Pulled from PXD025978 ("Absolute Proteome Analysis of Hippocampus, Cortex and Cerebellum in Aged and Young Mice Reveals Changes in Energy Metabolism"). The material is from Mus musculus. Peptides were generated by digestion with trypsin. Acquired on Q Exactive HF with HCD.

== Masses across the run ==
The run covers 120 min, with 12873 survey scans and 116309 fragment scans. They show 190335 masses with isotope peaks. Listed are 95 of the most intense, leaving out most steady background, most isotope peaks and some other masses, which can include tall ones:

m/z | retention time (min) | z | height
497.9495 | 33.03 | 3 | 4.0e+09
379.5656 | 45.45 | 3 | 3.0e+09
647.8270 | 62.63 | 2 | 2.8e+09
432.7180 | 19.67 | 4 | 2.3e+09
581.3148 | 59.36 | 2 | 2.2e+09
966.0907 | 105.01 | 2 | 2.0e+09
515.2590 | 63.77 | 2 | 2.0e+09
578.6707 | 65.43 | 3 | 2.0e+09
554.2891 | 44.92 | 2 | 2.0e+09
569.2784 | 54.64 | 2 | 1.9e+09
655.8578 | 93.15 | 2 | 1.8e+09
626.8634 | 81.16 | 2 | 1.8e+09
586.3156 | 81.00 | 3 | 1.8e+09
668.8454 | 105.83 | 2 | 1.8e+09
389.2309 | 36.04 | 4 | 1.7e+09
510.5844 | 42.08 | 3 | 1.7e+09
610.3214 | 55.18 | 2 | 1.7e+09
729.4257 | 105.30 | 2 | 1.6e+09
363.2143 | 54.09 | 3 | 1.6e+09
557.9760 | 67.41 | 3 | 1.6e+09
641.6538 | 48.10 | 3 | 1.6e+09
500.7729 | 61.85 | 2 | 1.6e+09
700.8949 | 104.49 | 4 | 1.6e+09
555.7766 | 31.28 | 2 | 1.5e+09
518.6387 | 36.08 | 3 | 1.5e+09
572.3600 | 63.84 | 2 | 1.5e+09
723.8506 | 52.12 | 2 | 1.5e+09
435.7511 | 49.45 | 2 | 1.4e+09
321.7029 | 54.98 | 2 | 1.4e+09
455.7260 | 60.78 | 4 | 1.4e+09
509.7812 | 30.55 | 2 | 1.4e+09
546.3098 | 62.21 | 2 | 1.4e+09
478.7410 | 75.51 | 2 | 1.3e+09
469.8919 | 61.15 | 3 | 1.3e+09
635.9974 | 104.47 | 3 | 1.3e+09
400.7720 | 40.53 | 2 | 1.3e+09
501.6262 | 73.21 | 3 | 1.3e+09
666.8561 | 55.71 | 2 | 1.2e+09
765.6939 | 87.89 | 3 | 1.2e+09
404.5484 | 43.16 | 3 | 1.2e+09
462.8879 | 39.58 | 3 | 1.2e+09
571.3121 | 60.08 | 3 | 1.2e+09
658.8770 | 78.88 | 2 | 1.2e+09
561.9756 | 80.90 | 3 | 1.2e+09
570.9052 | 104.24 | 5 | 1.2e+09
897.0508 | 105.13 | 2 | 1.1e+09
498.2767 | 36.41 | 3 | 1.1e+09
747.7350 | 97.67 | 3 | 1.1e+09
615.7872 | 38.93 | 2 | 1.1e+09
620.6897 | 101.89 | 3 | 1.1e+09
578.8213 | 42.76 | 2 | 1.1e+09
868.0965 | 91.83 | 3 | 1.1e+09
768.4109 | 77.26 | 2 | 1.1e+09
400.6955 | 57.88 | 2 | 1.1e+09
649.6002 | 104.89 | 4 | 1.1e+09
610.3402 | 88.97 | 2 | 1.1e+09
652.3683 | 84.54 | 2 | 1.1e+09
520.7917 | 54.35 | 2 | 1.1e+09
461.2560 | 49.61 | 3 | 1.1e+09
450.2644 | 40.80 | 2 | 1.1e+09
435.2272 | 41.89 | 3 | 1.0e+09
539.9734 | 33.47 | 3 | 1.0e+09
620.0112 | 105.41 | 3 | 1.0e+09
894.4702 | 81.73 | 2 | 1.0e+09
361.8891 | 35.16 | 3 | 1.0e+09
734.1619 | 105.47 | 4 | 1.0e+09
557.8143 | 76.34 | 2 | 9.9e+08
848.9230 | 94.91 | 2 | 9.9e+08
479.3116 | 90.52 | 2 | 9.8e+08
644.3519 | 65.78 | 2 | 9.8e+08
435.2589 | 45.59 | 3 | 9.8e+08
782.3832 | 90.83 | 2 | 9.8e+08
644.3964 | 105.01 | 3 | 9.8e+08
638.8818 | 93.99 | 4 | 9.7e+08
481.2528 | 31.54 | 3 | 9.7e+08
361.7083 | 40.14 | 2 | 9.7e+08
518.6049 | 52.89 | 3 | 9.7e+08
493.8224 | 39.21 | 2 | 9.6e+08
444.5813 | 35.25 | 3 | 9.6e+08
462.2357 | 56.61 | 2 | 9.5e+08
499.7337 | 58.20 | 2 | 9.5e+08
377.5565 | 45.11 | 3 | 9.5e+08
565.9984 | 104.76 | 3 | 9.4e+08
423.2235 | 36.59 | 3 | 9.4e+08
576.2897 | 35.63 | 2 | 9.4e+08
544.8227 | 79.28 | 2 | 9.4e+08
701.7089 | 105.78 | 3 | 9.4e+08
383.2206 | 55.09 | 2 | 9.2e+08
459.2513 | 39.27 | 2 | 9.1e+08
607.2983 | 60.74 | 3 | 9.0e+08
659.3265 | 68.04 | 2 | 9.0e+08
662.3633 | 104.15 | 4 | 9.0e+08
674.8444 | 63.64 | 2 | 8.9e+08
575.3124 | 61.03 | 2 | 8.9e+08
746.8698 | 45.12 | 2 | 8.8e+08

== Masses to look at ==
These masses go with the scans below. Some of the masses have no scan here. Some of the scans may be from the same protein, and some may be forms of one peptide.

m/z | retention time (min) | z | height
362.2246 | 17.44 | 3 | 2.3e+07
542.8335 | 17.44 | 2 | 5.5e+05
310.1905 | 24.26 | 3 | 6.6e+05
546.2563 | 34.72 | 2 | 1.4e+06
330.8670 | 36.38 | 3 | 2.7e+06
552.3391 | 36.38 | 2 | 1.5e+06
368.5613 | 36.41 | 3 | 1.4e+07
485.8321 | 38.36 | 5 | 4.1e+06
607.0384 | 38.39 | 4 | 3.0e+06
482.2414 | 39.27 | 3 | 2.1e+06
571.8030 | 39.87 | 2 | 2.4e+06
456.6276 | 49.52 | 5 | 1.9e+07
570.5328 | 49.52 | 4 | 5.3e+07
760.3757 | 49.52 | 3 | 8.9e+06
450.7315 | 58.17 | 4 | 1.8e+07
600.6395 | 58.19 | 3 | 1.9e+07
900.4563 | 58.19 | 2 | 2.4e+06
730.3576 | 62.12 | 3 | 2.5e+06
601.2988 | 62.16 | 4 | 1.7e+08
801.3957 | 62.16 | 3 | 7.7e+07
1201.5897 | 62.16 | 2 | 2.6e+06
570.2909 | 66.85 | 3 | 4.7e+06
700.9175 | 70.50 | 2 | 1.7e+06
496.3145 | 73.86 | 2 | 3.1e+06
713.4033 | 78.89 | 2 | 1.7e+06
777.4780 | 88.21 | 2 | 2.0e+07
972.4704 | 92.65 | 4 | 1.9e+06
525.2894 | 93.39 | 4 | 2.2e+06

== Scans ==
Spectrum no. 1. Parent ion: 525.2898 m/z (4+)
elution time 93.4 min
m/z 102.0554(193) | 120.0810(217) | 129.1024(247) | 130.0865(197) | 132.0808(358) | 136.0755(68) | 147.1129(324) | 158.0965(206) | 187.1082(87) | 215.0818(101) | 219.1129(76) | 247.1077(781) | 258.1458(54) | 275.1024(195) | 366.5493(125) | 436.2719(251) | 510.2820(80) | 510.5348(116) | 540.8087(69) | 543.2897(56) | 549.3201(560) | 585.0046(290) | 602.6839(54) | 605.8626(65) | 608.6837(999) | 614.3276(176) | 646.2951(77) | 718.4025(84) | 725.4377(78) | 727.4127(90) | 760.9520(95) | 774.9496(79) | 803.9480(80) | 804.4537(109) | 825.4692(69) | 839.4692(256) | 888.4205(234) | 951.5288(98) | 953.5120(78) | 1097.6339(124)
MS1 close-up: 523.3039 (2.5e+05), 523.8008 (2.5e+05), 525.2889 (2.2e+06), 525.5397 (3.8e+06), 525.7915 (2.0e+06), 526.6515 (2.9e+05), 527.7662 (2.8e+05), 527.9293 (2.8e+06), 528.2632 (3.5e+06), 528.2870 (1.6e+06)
Possible identities: none found

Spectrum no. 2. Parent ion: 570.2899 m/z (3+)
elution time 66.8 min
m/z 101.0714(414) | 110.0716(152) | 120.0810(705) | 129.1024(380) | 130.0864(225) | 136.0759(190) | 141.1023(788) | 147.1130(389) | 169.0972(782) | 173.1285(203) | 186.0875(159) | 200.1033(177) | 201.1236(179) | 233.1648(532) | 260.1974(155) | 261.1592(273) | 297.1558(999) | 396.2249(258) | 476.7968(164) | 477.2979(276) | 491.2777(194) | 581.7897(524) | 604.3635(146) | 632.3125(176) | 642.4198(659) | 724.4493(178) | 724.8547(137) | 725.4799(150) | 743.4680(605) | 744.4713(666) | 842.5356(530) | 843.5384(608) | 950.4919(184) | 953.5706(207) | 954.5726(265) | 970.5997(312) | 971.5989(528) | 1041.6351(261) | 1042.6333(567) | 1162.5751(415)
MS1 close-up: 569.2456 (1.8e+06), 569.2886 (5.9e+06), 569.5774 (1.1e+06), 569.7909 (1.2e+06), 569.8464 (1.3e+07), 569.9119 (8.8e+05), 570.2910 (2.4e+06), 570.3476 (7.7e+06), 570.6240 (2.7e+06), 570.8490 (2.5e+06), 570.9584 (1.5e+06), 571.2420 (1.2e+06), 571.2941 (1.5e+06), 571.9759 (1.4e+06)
Possible identities: {"IFANTPDSGCVLGMRK": "probable"}
Labelled peaks:
m/z 120.0810: F immonium
m/z 233.1648: a2+
m/z 581.7897: y11++
m/z 1162.5751: y11+
m/z 147.1130: y1+
m/z 129.1024: y1-H2O+
m/z 261.1592: b2+
m/z 130.0864: y1-NH3+
m/z 491.2777: y4+
m/z 950.4919: y9+
m/z 632.3125: y12++
m/z 604.3635: y5+
m/z 724.8547: y14++

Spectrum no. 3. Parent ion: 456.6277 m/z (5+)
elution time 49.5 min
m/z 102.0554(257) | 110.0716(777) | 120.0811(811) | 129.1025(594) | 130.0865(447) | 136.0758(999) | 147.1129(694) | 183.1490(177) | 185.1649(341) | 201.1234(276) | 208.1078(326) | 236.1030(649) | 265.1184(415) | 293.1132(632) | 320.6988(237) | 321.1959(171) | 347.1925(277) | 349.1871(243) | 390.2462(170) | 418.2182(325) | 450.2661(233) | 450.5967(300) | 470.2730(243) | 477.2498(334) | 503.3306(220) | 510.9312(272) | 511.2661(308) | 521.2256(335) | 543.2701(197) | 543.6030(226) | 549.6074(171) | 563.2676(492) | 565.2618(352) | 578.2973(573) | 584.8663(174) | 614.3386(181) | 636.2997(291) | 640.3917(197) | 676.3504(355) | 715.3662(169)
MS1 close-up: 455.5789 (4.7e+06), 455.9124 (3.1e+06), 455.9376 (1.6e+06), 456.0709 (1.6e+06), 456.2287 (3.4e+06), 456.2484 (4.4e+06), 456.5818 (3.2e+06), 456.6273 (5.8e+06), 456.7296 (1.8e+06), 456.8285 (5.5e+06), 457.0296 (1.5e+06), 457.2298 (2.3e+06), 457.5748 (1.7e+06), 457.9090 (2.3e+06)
Possible identities: {"YEIDLDTSDHAHLEHISRK": "confident"}
Labelled peaks:
m/z 136.0758: Y immonium
m/z 110.0716: H immonium
m/z 147.1129: y1+
m/z 293.1132: b2+
m/z 129.1025: y1-H2O+
m/z 130.0865: y1-NH3+
m/z 265.1184: a2+
m/z 521.2256: b4+
m/z 477.2498: y12+++
m/z 511.2661: y13+++ 13C
m/z 201.1234: IS internal
m/z 510.9312: y13+++
m/z 102.0554: E immonium
m/z 320.6988: y5++
m/z 503.3306: y4+
m/z 640.3917: y5+
m/z 614.3386: y10++
m/z 390.2462: y3+
m/z 715.3662: y12++

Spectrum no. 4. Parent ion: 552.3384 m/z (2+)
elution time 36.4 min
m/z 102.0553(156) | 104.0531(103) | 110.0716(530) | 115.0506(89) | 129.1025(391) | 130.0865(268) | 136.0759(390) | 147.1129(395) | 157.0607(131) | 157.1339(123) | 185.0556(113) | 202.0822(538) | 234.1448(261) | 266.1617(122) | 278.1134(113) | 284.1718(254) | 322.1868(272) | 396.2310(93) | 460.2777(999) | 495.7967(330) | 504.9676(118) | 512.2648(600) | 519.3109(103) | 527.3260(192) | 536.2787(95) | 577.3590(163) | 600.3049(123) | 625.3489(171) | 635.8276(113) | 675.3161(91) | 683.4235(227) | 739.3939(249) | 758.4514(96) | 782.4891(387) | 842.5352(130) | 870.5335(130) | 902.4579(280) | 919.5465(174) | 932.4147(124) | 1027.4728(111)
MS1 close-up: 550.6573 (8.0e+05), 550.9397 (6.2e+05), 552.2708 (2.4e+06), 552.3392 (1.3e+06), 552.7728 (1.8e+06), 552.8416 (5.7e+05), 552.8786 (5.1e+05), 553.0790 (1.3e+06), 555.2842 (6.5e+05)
Possible identities: {"LAHVRPPVSK": "confident"}
Labelled peaks:
m/z 460.2777: y8++
m/z 110.0716: H immonium
m/z 147.1129: y1+
m/z 129.1025: y1-H2O+
m/z 782.4891: y7+
m/z 495.7967: y9++
m/z 322.1868: b3+
m/z 130.0865: y1-NH3+
m/z 234.1448: y2+
m/z 683.4235: y6+
m/z 527.3260: y5+
m/z 919.5465: y8+
m/z 577.3590: b5+
m/z 870.5335: b8+
m/z 842.5352: a8+
m/z 157.1339: a2+

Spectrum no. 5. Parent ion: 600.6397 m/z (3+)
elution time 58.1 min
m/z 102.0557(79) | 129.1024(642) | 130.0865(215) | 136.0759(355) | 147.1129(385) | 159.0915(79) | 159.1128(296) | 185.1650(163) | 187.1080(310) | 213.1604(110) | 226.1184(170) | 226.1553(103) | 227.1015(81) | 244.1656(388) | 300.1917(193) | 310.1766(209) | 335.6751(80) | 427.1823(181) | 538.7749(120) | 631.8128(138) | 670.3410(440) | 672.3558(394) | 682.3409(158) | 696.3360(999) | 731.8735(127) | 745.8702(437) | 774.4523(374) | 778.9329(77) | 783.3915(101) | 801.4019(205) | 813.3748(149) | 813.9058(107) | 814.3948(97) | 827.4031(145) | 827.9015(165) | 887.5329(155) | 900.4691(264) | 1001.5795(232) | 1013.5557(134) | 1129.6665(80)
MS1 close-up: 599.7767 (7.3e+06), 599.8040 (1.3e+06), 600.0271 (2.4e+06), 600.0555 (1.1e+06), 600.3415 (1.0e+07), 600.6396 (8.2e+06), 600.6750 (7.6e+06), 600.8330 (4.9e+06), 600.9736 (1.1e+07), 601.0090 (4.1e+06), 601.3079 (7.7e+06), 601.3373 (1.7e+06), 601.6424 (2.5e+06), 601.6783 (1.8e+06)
Possible identities: {"LRGRSFMNNWEVYK": "probable"}
Labelled peaks:
m/z 696.3360: b11++
m/z 129.1024: y1-H2O+
m/z 745.8702: b12++
m/z 147.1129: y1+
m/z 136.0759: Y immonium
m/z 130.0865: y1-NH3+
m/z 310.1766: y2+
m/z 827.9015: b13++ 13C
m/z 827.4031: b13++
m/z 631.8128: b10++
m/z 538.7749: b9++
m/z 159.0915: W immonium
m/z 102.0557: E immonium
Likely co-fragmented peptide: LLRIYDLNKPEAEPK [z=3] - y2+ 244.1656, y6+ 670.3410, b6+ 774.4523, b7+ 887.5329, b8+ 1001.5795, b9+ 1129.6665

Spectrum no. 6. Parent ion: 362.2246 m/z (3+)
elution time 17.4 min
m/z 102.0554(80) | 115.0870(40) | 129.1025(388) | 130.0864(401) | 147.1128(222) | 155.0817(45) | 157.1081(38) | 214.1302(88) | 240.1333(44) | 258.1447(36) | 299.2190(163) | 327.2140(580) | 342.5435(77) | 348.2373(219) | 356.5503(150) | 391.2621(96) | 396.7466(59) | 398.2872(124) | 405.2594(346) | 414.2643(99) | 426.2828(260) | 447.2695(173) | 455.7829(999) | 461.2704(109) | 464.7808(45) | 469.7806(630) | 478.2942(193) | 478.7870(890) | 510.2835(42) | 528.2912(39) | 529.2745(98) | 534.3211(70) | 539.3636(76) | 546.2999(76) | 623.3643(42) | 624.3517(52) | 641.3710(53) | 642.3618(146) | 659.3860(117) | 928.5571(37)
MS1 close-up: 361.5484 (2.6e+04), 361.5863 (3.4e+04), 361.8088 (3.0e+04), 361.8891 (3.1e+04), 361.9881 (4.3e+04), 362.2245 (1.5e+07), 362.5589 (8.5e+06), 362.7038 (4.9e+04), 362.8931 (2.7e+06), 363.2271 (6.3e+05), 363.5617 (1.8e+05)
Possible identities: {"RGLVLRNEK": "confident"}
Labelled peaks:
m/z 469.7806: b8++
m/z 327.2140: b3+
m/z 130.0864: y1-NH3+
m/z 129.1025: y1-H2O+
m/z 405.2594: b7++
m/z 426.2828: b4+
m/z 147.1128: y1+
m/z 348.2373: b6++
m/z 299.2190: a3+
m/z 356.5503: precursor-NH3+++
m/z 642.3618: y5-NH3+
m/z 398.2872: a4+
m/z 659.3860: y5+
m/z 461.2704: b8-NH3++
m/z 529.2745: y4-NH3+
m/z 214.1302: b2+
m/z 102.0554: E immonium
m/z 546.2999: y4+
m/z 539.3636: b5+
m/z 396.7466: b7-NH3++
m/z 641.3710: y5-H2O+
m/z 464.7808: y8++
m/z 528.2912: y4-H2O+
m/z 928.5571: y8+
m/z 258.1447: y2-H2O+

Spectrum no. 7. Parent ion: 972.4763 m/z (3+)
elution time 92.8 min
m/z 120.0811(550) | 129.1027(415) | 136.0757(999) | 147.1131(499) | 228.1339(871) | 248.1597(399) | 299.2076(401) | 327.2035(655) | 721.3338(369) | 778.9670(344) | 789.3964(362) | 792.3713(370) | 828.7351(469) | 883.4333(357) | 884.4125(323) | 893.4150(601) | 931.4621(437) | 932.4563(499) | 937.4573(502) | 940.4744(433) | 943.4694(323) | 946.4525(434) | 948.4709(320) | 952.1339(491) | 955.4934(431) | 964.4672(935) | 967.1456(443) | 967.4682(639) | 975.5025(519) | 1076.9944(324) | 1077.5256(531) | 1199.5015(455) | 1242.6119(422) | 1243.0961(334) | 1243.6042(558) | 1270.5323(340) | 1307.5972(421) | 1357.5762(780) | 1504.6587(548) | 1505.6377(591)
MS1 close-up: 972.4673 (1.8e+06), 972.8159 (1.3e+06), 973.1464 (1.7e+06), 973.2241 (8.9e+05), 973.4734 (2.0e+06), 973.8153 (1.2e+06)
Possible identities: unknown
Some peaks fit a peptide that may have been co-isolated: GGLVLFSANSNSSCMELSK [z=2] - y1+ 147.1131, b3+ 228.1339, b4+ 327.2035, y11+ 1199.5015, y12+ 1270.5323, y13+ 1357.5762

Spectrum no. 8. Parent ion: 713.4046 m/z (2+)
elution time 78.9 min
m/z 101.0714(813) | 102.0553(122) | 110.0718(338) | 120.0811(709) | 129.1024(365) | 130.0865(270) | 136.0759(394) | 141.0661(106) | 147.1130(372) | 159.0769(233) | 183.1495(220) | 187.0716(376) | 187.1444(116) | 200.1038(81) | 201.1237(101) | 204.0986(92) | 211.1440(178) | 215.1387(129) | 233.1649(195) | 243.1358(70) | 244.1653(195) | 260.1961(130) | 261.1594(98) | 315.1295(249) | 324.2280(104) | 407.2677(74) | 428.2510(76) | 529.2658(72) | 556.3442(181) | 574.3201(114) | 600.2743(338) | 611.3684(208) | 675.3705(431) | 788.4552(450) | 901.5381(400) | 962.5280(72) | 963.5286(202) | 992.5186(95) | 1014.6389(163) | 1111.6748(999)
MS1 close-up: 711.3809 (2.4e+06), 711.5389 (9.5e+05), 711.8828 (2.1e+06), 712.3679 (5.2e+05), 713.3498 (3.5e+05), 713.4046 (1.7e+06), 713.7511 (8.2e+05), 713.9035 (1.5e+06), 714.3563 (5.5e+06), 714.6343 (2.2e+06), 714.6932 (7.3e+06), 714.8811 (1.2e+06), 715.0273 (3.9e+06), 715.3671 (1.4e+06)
Possible identities: {"GEQPLLLTNAELK": "confident"}
Labelled peaks:
m/z 1111.6748: y10+
m/z 101.0714: Q immonium
m/z 788.4552: y7+
m/z 675.3705: y6+
m/z 901.5381: y8+
m/z 187.0716: b2+
m/z 147.1130: y1+
m/z 129.1024: y1-H2O+
m/z 130.0865: y1-NH3+
m/z 315.1295: b3+
m/z 159.0769: a2+
m/z 183.1495: PL-CO internal
m/z 611.3684: y11-H2O++
m/z 556.3442: y10++
m/z 211.1440: PL internal
m/z 1014.6389: y9+
m/z 260.1961: y2+
m/z 215.1387: LT internal
m/z 102.0553: E immonium
m/z 187.1444: LT-CO internal
m/z 574.3201: y5+
m/z 324.2280: PLL internal
m/z 243.1358: EL internal

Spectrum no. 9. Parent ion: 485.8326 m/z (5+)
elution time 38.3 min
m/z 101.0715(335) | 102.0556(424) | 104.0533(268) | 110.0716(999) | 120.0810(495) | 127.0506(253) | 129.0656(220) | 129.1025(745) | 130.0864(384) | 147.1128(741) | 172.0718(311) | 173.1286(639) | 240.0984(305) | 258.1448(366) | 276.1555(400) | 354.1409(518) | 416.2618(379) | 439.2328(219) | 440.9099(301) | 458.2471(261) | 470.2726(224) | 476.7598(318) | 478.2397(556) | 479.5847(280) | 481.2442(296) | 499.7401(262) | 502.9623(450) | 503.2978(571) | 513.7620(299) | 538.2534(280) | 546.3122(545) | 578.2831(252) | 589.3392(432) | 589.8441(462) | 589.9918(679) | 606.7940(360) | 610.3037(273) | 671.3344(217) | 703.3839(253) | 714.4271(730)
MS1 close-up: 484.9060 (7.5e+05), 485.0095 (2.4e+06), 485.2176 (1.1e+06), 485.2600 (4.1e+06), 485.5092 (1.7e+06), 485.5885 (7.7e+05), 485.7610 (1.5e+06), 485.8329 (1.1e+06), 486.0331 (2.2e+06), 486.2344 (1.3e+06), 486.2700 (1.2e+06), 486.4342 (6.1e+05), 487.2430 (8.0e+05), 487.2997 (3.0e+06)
Possible identities: {"SIRFAAGHDAEGSQSHVHFDEK": "probable"}
Labelled peaks:
m/z 110.0716: H immonium
m/z 129.1025: y1-H2O+
m/z 147.1128: y1+
m/z 173.1286: a2+
m/z 478.2397: b9++
m/z 120.0810: F immonium
m/z 102.0556: E immonium
m/z 276.1555: y2+
m/z 130.0864: y1-NH3+
m/z 258.1448: y2-H2O+
m/z 606.7940: b12++
m/z 101.0715: Q immonium
m/z 513.7620: b10++
m/z 538.2534: y4+
m/z 499.7401: y8++
m/z 578.2831: b11++

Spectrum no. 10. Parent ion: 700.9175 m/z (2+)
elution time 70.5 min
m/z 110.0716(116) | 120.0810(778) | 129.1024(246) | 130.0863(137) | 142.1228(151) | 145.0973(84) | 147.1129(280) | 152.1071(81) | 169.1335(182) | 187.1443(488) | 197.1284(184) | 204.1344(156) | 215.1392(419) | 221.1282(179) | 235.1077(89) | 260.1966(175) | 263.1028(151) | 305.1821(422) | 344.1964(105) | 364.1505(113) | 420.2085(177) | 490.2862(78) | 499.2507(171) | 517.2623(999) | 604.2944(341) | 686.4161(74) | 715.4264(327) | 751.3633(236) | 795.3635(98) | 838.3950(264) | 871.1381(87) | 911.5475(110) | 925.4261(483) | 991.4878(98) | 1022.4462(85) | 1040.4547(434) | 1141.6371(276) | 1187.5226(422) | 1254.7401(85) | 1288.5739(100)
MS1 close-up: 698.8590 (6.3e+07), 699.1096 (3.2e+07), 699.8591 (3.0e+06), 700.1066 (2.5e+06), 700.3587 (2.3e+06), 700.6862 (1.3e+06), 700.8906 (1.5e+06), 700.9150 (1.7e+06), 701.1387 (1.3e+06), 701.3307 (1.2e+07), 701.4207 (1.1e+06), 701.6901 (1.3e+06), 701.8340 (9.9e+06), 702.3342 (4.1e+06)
Possible identities: {"RALVFQPVTELK": "probable"}
Labelled peaks:
m/z 120.0810: F immonium
m/z 715.4264: b6+
m/z 147.1129: y1+
m/z 1141.6371: b10+
m/z 129.1024: y1-H2O+
m/z 260.1966: y2+
m/z 130.0863: y1-NH3+
m/z 911.5475: b8+
m/z 490.2862: y4+
m/z 686.4161: y6+

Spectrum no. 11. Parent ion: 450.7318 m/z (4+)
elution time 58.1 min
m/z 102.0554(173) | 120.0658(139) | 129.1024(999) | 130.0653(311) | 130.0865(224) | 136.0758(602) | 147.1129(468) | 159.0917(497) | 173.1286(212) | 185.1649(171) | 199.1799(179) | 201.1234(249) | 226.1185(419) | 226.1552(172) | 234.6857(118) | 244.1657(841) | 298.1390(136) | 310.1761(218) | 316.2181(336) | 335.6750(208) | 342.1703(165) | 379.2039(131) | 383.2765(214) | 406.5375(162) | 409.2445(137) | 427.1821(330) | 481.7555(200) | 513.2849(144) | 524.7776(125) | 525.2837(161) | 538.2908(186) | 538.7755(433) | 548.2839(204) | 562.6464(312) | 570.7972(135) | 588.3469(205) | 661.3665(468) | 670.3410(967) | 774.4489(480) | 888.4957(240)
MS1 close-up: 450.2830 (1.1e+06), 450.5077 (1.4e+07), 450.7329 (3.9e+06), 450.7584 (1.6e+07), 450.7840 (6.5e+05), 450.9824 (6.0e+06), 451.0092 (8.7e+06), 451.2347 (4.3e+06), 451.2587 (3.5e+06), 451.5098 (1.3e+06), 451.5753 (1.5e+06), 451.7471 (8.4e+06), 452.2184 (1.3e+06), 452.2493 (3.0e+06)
The same neutral mass as scan 5, at another charge and at about the same time. Shared peaks include that scan's b9++, y1+ and y2+.
Possible identities: {"LRGRSFMNNWEVYK": "probable"}
Labelled peaks:
m/z 129.1024: y1-H2O+
m/z 136.0758: Y immonium
m/z 159.0917: W immonium
m/z 147.1129: y1+
m/z 538.7755: b9++
m/z 130.0865: y1-NH3+
m/z 310.1761: y2+
m/z 481.7555: b8++
m/z 538.2908: y4+
m/z 102.0554: E immonium
m/z 409.2445: y3+

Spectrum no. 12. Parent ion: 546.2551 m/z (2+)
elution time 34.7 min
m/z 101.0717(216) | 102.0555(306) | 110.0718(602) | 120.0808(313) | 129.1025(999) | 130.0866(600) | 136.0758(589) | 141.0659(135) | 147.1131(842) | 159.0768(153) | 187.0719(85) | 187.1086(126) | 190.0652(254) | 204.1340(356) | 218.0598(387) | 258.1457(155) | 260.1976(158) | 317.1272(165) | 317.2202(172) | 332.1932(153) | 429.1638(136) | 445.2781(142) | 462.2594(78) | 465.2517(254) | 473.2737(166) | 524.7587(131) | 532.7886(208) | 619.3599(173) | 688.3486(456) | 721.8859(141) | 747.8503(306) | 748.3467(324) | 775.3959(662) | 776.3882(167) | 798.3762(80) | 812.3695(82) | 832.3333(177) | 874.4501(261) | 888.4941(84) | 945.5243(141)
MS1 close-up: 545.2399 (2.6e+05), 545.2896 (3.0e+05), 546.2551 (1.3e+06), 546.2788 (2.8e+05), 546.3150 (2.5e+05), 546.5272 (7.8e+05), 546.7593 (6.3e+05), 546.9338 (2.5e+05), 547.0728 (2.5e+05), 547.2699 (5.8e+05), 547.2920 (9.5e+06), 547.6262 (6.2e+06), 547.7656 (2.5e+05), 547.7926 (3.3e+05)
Possible identities: {"NCVSPESDIK": "confident"}
Labelled peaks:
m/z 129.1025: y1-H2O+
m/z 147.1131: y1+
m/z 775.3959: y7+
m/z 130.0866: y1-NH3+
m/z 688.3486: y6+
m/z 218.0598: b2+
m/z 102.0555: E immonium
m/z 874.4501: y8+
m/z 190.0652: a2+
m/z 317.1272: b3+
m/z 260.1976: y2+
m/z 429.1638: PESD internal
m/z 462.2594: y4+

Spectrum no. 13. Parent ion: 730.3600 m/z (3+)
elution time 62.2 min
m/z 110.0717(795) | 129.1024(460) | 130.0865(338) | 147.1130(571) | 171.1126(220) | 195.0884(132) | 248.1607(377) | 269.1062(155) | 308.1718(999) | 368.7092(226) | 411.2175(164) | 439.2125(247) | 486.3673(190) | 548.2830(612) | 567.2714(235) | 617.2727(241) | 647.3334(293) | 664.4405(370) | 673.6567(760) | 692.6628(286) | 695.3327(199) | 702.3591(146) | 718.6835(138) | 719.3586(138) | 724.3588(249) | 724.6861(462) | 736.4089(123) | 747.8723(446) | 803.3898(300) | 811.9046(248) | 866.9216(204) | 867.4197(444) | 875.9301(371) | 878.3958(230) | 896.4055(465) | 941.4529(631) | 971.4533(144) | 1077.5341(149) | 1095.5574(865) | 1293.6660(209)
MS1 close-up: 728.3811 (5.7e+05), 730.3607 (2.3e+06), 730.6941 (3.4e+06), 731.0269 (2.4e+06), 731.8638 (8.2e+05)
Possible identities: {"LGHMQQGGSPTPFDRNFATK": "confident"}
Labelled peaks:
m/z 308.1718: b3+
m/z 1095.5574: y9+
m/z 110.0717: H immonium
m/z 673.6567: y18+++
m/z 941.4529: y17++
m/z 548.2830: y9++
m/z 147.1130: y1+
m/z 896.4055: b9+
m/z 724.6861: precursor-NH3+++
m/z 129.1024: y1-H2O+
m/z 747.8723: y14++
m/z 867.4197: y16-NH3++
m/z 248.1607: y2+
m/z 875.9301: y16++
m/z 130.0865: y1-NH3+
m/z 803.3898: y15-NH3++
m/z 647.3334: y11++
m/z 692.6628: y19+++
m/z 724.3588: precursor-H2O+++
m/z 811.9046: y15++
m/z 439.2125: b4+
m/z 567.2714: b5+
m/z 878.3958: b9-H2O+
m/z 368.7092: y6++
m/z 171.1126: b2+
m/z 1293.6660: y11+
m/z 866.9216: y16-H2O++
m/z 695.3327: b6+
m/z 411.2175: a4+
m/z 269.1062: HM internal
m/z 971.4533: b18++
m/z 719.3586: y13++
m/z 195.0884: GH internal
m/z 736.4089: y6+

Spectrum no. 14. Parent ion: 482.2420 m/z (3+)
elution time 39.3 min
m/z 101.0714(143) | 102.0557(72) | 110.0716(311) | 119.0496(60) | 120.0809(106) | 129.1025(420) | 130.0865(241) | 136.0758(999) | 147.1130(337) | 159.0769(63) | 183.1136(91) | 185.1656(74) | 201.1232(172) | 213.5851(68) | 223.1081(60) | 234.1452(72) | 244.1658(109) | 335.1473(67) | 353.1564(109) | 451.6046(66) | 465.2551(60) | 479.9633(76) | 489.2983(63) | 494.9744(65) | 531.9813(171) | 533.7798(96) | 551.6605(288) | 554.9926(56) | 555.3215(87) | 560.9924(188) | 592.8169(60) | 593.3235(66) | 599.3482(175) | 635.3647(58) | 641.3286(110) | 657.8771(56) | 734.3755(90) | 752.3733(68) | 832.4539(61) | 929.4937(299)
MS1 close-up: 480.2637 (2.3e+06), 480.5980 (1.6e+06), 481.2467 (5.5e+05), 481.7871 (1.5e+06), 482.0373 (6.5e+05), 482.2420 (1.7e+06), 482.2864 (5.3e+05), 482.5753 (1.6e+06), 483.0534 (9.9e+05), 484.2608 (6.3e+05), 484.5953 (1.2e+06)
Possible identities: {"YSQHPDSELQLK": "probable"}
Labelled peaks:
m/z 136.0758: Y immonium
m/z 129.1025: y1-H2O+
m/z 147.1130: y1+
m/z 110.0716: H immonium
m/z 929.4937: y8+
m/z 130.0865: y1-NH3+
m/z 101.0714: Q immonium
m/z 641.3286: y11++
m/z 353.1564: SQH internal
m/z 533.7798: y9++
m/z 102.0557: E immonium
m/z 335.1473: SQH-H2O internal
m/z 832.4539: y7+
m/z 465.2551: y8++
m/z 223.1081: a2+

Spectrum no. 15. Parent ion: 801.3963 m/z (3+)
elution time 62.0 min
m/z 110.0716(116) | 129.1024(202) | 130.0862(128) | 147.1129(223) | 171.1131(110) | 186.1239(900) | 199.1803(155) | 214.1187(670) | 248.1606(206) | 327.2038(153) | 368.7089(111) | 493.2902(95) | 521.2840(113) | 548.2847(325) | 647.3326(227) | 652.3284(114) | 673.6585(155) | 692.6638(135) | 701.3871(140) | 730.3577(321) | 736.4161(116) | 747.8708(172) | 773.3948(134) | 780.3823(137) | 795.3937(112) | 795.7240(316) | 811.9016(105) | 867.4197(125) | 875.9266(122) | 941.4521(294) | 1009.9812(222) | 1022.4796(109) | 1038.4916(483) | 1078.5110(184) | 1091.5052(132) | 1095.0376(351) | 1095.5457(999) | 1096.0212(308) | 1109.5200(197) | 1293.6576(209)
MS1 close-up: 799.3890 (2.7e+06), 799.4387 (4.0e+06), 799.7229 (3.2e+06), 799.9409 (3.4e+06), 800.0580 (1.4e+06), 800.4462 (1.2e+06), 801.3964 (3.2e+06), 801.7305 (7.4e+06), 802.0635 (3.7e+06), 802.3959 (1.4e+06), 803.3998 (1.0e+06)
Relative to scan 13, the neutral mass is about 213.11 Da heavier. The peaks in common include scan 13's y9++, y11+, y11++, y14++, y15++, y16++, y17++ and y19+++. Moved by the same mass: scan 13's b3+ to 521.2840 (b5+ here), b4+ to 652.3284 (b6+ here), b5+ to 780.3823 (b7+ here), b9+ to 1109.5200 (b11+ here).
Possible identities: {"NVLGHMQQGGSPTPFDRNFATK": "confident"}
Labelled peaks:
m/z 186.1239: a2+
m/z 214.1187: b2+
m/z 1038.4916: y19++
m/z 1095.0376: y20++
m/z 548.2847: y9++
m/z 730.3577: y20+++
m/z 795.7240: precursor-NH3+++
m/z 941.4521: y17++
m/z 647.3326: y11++
m/z 147.1129: y1+
m/z 1009.9812: y18++
m/z 1293.6576: y11+
m/z 248.1606: y2+
m/z 129.1024: y1-H2O+
m/z 1109.5200: b11+
m/z 747.8708: y14++
m/z 327.2038: b3+
m/z 780.3823: b7+
m/z 692.6638: y19+++
m/z 1091.5052: b11-H2O+
m/z 130.0862: y1-NH3+
m/z 867.4197: y16-NH3++
m/z 875.9266: y16++
m/z 736.4161: y6+
m/z 110.0716: H immonium
m/z 652.3284: b6+
m/z 521.2840: b5+
m/z 795.3937: precursor-H2O+++
m/z 368.7089: y6++
m/z 171.1131: LG internal
m/z 1022.4796: b10+
m/z 811.9016: y15++
m/z 493.2902: a5+

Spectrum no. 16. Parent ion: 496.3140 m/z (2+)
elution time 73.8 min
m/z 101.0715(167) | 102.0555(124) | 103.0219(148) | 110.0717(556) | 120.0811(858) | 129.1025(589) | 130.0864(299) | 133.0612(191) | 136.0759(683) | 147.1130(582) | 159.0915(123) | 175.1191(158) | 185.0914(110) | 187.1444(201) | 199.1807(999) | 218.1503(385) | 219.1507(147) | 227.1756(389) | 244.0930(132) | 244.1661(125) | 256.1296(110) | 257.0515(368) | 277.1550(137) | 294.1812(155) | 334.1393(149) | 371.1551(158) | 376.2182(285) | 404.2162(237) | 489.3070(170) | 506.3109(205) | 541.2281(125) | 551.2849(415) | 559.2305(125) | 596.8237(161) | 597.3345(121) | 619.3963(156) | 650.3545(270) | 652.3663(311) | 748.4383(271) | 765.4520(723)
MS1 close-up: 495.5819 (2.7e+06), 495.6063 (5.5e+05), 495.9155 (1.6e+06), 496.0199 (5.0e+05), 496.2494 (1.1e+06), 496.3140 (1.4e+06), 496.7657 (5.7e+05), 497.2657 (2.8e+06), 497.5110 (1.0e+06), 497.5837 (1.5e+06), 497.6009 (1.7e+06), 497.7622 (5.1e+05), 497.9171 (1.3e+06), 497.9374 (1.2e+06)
Possible identities: {"LILYLTQK": "confident"}
Labelled peaks:
m/z 199.1807: a2+
m/z 765.4520: y6+
m/z 136.0759: Y immonium
m/z 129.1025: y1-H2O+
m/z 147.1130: y1+
m/z 227.1756: b2+
m/z 652.3663: y5+
m/z 130.0864: y1-NH3+
m/z 376.2182: y3+
m/z 489.3070: y4+
m/z 101.0715: Q immonium
m/z 277.1550: LY internal
Likely co-fragmented peptide: SPASDTYIVFGEAK [z=3] - b2+ 185.0914, y2+ 218.1503, b3+ 256.1296, y4+ 404.2162, y5+ 551.2849, y6+ 650.3545

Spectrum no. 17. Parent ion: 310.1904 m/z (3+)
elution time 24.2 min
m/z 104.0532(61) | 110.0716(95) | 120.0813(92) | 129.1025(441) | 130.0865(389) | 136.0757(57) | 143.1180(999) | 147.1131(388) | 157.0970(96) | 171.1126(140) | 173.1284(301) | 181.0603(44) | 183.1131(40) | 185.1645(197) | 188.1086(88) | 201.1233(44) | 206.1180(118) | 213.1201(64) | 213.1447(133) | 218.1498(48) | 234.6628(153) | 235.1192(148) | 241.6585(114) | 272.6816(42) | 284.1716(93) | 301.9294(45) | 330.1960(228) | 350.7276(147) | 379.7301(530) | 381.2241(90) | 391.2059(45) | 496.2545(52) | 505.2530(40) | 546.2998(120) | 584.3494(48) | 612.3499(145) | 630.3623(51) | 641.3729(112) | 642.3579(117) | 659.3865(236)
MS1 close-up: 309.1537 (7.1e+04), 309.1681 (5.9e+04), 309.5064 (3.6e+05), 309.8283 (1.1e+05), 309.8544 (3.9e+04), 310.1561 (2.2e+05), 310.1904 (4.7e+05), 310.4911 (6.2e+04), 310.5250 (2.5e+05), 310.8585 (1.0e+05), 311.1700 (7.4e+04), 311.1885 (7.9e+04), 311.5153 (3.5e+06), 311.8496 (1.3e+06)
Relative to scan 6, the neutral mass is about 156.10 Da lighter. The peaks in common include scan 6's y1+, y4+ and y5+. Shifted by that mass: scan 6's b3+ to 171.1126 (b2+ here).
Possible identities: {"GLVLRNEK": "confident"}
Labelled peaks:
m/z 143.1180: a2+
m/z 379.7301: y6++
m/z 129.1025: y1-H2O+
m/z 130.0865: y1-NH3+
m/z 147.1131: y1+
m/z 659.3865: y5+
m/z 330.1960: y5++
m/z 171.1126: b2+
m/z 546.2998: y4+
m/z 642.3579: y5-NH3+
m/z 641.3729: y5-H2O+

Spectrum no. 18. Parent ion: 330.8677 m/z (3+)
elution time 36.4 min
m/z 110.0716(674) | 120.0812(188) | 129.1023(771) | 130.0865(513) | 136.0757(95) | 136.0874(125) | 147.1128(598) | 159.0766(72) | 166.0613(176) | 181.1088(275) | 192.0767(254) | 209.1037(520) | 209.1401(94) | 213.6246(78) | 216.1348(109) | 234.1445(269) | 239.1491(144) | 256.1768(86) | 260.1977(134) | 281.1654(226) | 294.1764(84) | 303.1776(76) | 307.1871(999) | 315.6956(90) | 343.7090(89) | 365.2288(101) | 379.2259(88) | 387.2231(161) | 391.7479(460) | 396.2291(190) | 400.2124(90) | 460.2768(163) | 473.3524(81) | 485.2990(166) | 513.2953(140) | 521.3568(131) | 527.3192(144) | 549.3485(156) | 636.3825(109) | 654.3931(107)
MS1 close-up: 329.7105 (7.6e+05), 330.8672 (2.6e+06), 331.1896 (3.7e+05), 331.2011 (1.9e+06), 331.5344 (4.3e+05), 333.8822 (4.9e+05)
Relative to scan 4, this peptide measures about 113.08 Da lighter. The two peak together, so the shorter may have broken off the longer in the ion source. The peaks in common include scan 4's y1+, y2+, y5+ and y8++. Shifted by that mass: scan 4's b3+ to 209.1037 (b2+ here).
Possible identities: {"AHVRPPVSK": "confident"}
Labelled peaks:
m/z 307.1871: y8+++
m/z 129.1023: y1-H2O+
m/z 110.0716: H immonium
m/z 147.1128: y1+
m/z 209.1037: b2+
m/z 130.0865: y1-NH3+
m/z 391.7479: y7++
m/z 181.1088: a2+
m/z 234.1445: y2+
m/z 281.1654: b5++
m/z 460.2768: y8++
m/z 527.3192: y5+
m/z 216.1348: y2-H2O+
m/z 379.2259: b7++
m/z 256.1768: VR internal

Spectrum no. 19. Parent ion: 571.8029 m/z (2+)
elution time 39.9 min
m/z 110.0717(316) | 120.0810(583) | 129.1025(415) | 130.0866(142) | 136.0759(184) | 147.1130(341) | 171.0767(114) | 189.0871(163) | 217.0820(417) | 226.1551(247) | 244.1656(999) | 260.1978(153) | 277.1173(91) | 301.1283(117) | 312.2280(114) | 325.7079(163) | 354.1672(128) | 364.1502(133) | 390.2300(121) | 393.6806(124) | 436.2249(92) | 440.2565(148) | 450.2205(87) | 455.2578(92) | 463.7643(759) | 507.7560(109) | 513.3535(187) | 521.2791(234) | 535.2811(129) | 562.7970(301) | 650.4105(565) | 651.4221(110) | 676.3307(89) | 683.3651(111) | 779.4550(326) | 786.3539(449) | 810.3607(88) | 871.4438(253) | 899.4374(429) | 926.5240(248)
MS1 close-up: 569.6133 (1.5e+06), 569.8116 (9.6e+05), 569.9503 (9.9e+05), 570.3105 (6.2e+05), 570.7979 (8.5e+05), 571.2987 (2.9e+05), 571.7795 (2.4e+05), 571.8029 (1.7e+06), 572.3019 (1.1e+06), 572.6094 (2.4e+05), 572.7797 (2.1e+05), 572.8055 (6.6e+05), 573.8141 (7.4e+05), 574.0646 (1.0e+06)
Possible identities: {"TDFEHRIPK": "confident"}
Labelled peaks:
m/z 244.1656: y2+
m/z 463.7643: y7++
m/z 120.0810: F immonium
m/z 650.4105: y5+
m/z 786.3539: b6+
m/z 899.4374: b7+
m/z 217.0820: b2+
m/z 129.1025: y1-H2O+
m/z 147.1130: y1+
m/z 779.4550: y6+
m/z 110.0717: H immonium
m/z 562.7970: precursor-H2O++
m/z 871.4438: a7+
m/z 926.5240: y7+
m/z 226.1551: y2-H2O+
m/z 521.2791: y8++
m/z 513.3535: y4+
m/z 325.7079: y5++
m/z 189.0871: a2+
m/z 130.0866: y1-NH3+
m/z 364.1502: b3+
m/z 393.6806: b6++
m/z 390.2300: y6++
m/z 277.1173: FE internal
m/z 450.2205: b7++

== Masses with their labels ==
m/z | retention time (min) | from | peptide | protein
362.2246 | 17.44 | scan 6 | RGLVLRNEK | Pfkm (or a close relative)
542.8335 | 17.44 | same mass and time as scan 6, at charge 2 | RGLVLRNEK | Pfkm (or a close relative)
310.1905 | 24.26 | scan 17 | GLVLRNEK | Pfkm (or a close relative)
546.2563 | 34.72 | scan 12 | NCVSPESDIK | Slc22a23
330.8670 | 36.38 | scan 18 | AHVRPPVSK | Pfkm
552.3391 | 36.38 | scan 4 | LAHVRPPVSK | Pfkm
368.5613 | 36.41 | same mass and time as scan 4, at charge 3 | LAHVRPPVSK | Pfkm
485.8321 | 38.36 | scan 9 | SIRFAAGHDAEGSQSHVHFDEK | Adissp
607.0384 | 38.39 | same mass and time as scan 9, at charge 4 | SIRFAAGHDAEGSQSHVHFDEK | Adissp
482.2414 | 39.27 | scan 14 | YSQHPDSELQLK | Slc22a23
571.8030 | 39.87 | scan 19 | TDFEHRIPK | Pfkm (or a close relative)
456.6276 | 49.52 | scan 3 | YEIDLDTSDHAHLEHISRK | Pfkm
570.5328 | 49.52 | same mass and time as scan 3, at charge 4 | YEIDLDTSDHAHLEHISRK | Pfkm
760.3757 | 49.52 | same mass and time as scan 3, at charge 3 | YEIDLDTSDHAHLEHISRK | Pfkm
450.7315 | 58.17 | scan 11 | LRGRSFMNNWEVYK | Pfkm
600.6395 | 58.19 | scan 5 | LRGRSFMNNWEVYK | Pfkm
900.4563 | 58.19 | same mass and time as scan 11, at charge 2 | LRGRSFMNNWEVYK | Pfkm
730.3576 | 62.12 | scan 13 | LGHMQQGGSPTPFDRNFATK | Pfkm
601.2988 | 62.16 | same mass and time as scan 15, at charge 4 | NVLGHMQQGGSPTPFDRNFATK | Pfkm
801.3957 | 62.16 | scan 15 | NVLGHMQQGGSPTPFDRNFATK | Pfkm
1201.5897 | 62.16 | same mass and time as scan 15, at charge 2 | NVLGHMQQGGSPTPFDRNFATK | Pfkm
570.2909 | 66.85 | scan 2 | IFANTPDSGCVLGMRK | Pfkm
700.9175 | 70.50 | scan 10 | RALVFQPVTELK | Pfkm
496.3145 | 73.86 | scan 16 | LILYLTQK | Slc22a23
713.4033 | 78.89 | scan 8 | GEQPLLLTNAELK | Slc22a23
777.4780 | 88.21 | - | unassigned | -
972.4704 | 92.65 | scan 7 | unassigned | -
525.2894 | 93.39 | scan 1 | unassigned | -

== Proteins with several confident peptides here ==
- Scans 2, 3, 4, 5, 6, 10, 11, 13, 15, 17, 18 and 19: 11 peptides of ATP-dependent 6-phosphofructokinase, muscle type (Pfkm, P47857). These scans cover residues 373-386, 388-397, 622-630, 657-678, 700-727, 730-738 and 755-773 of its 780 residues. 3 of the peptides could also come from a close relative.
- Scans 8, 12, 14 and 16: 4 peptides of Solute carrier family 22 member 23 (Slc22a23, Q3UHH2). These scans cover residues 377-394, 515-526 and 650-662 of its 689 residues.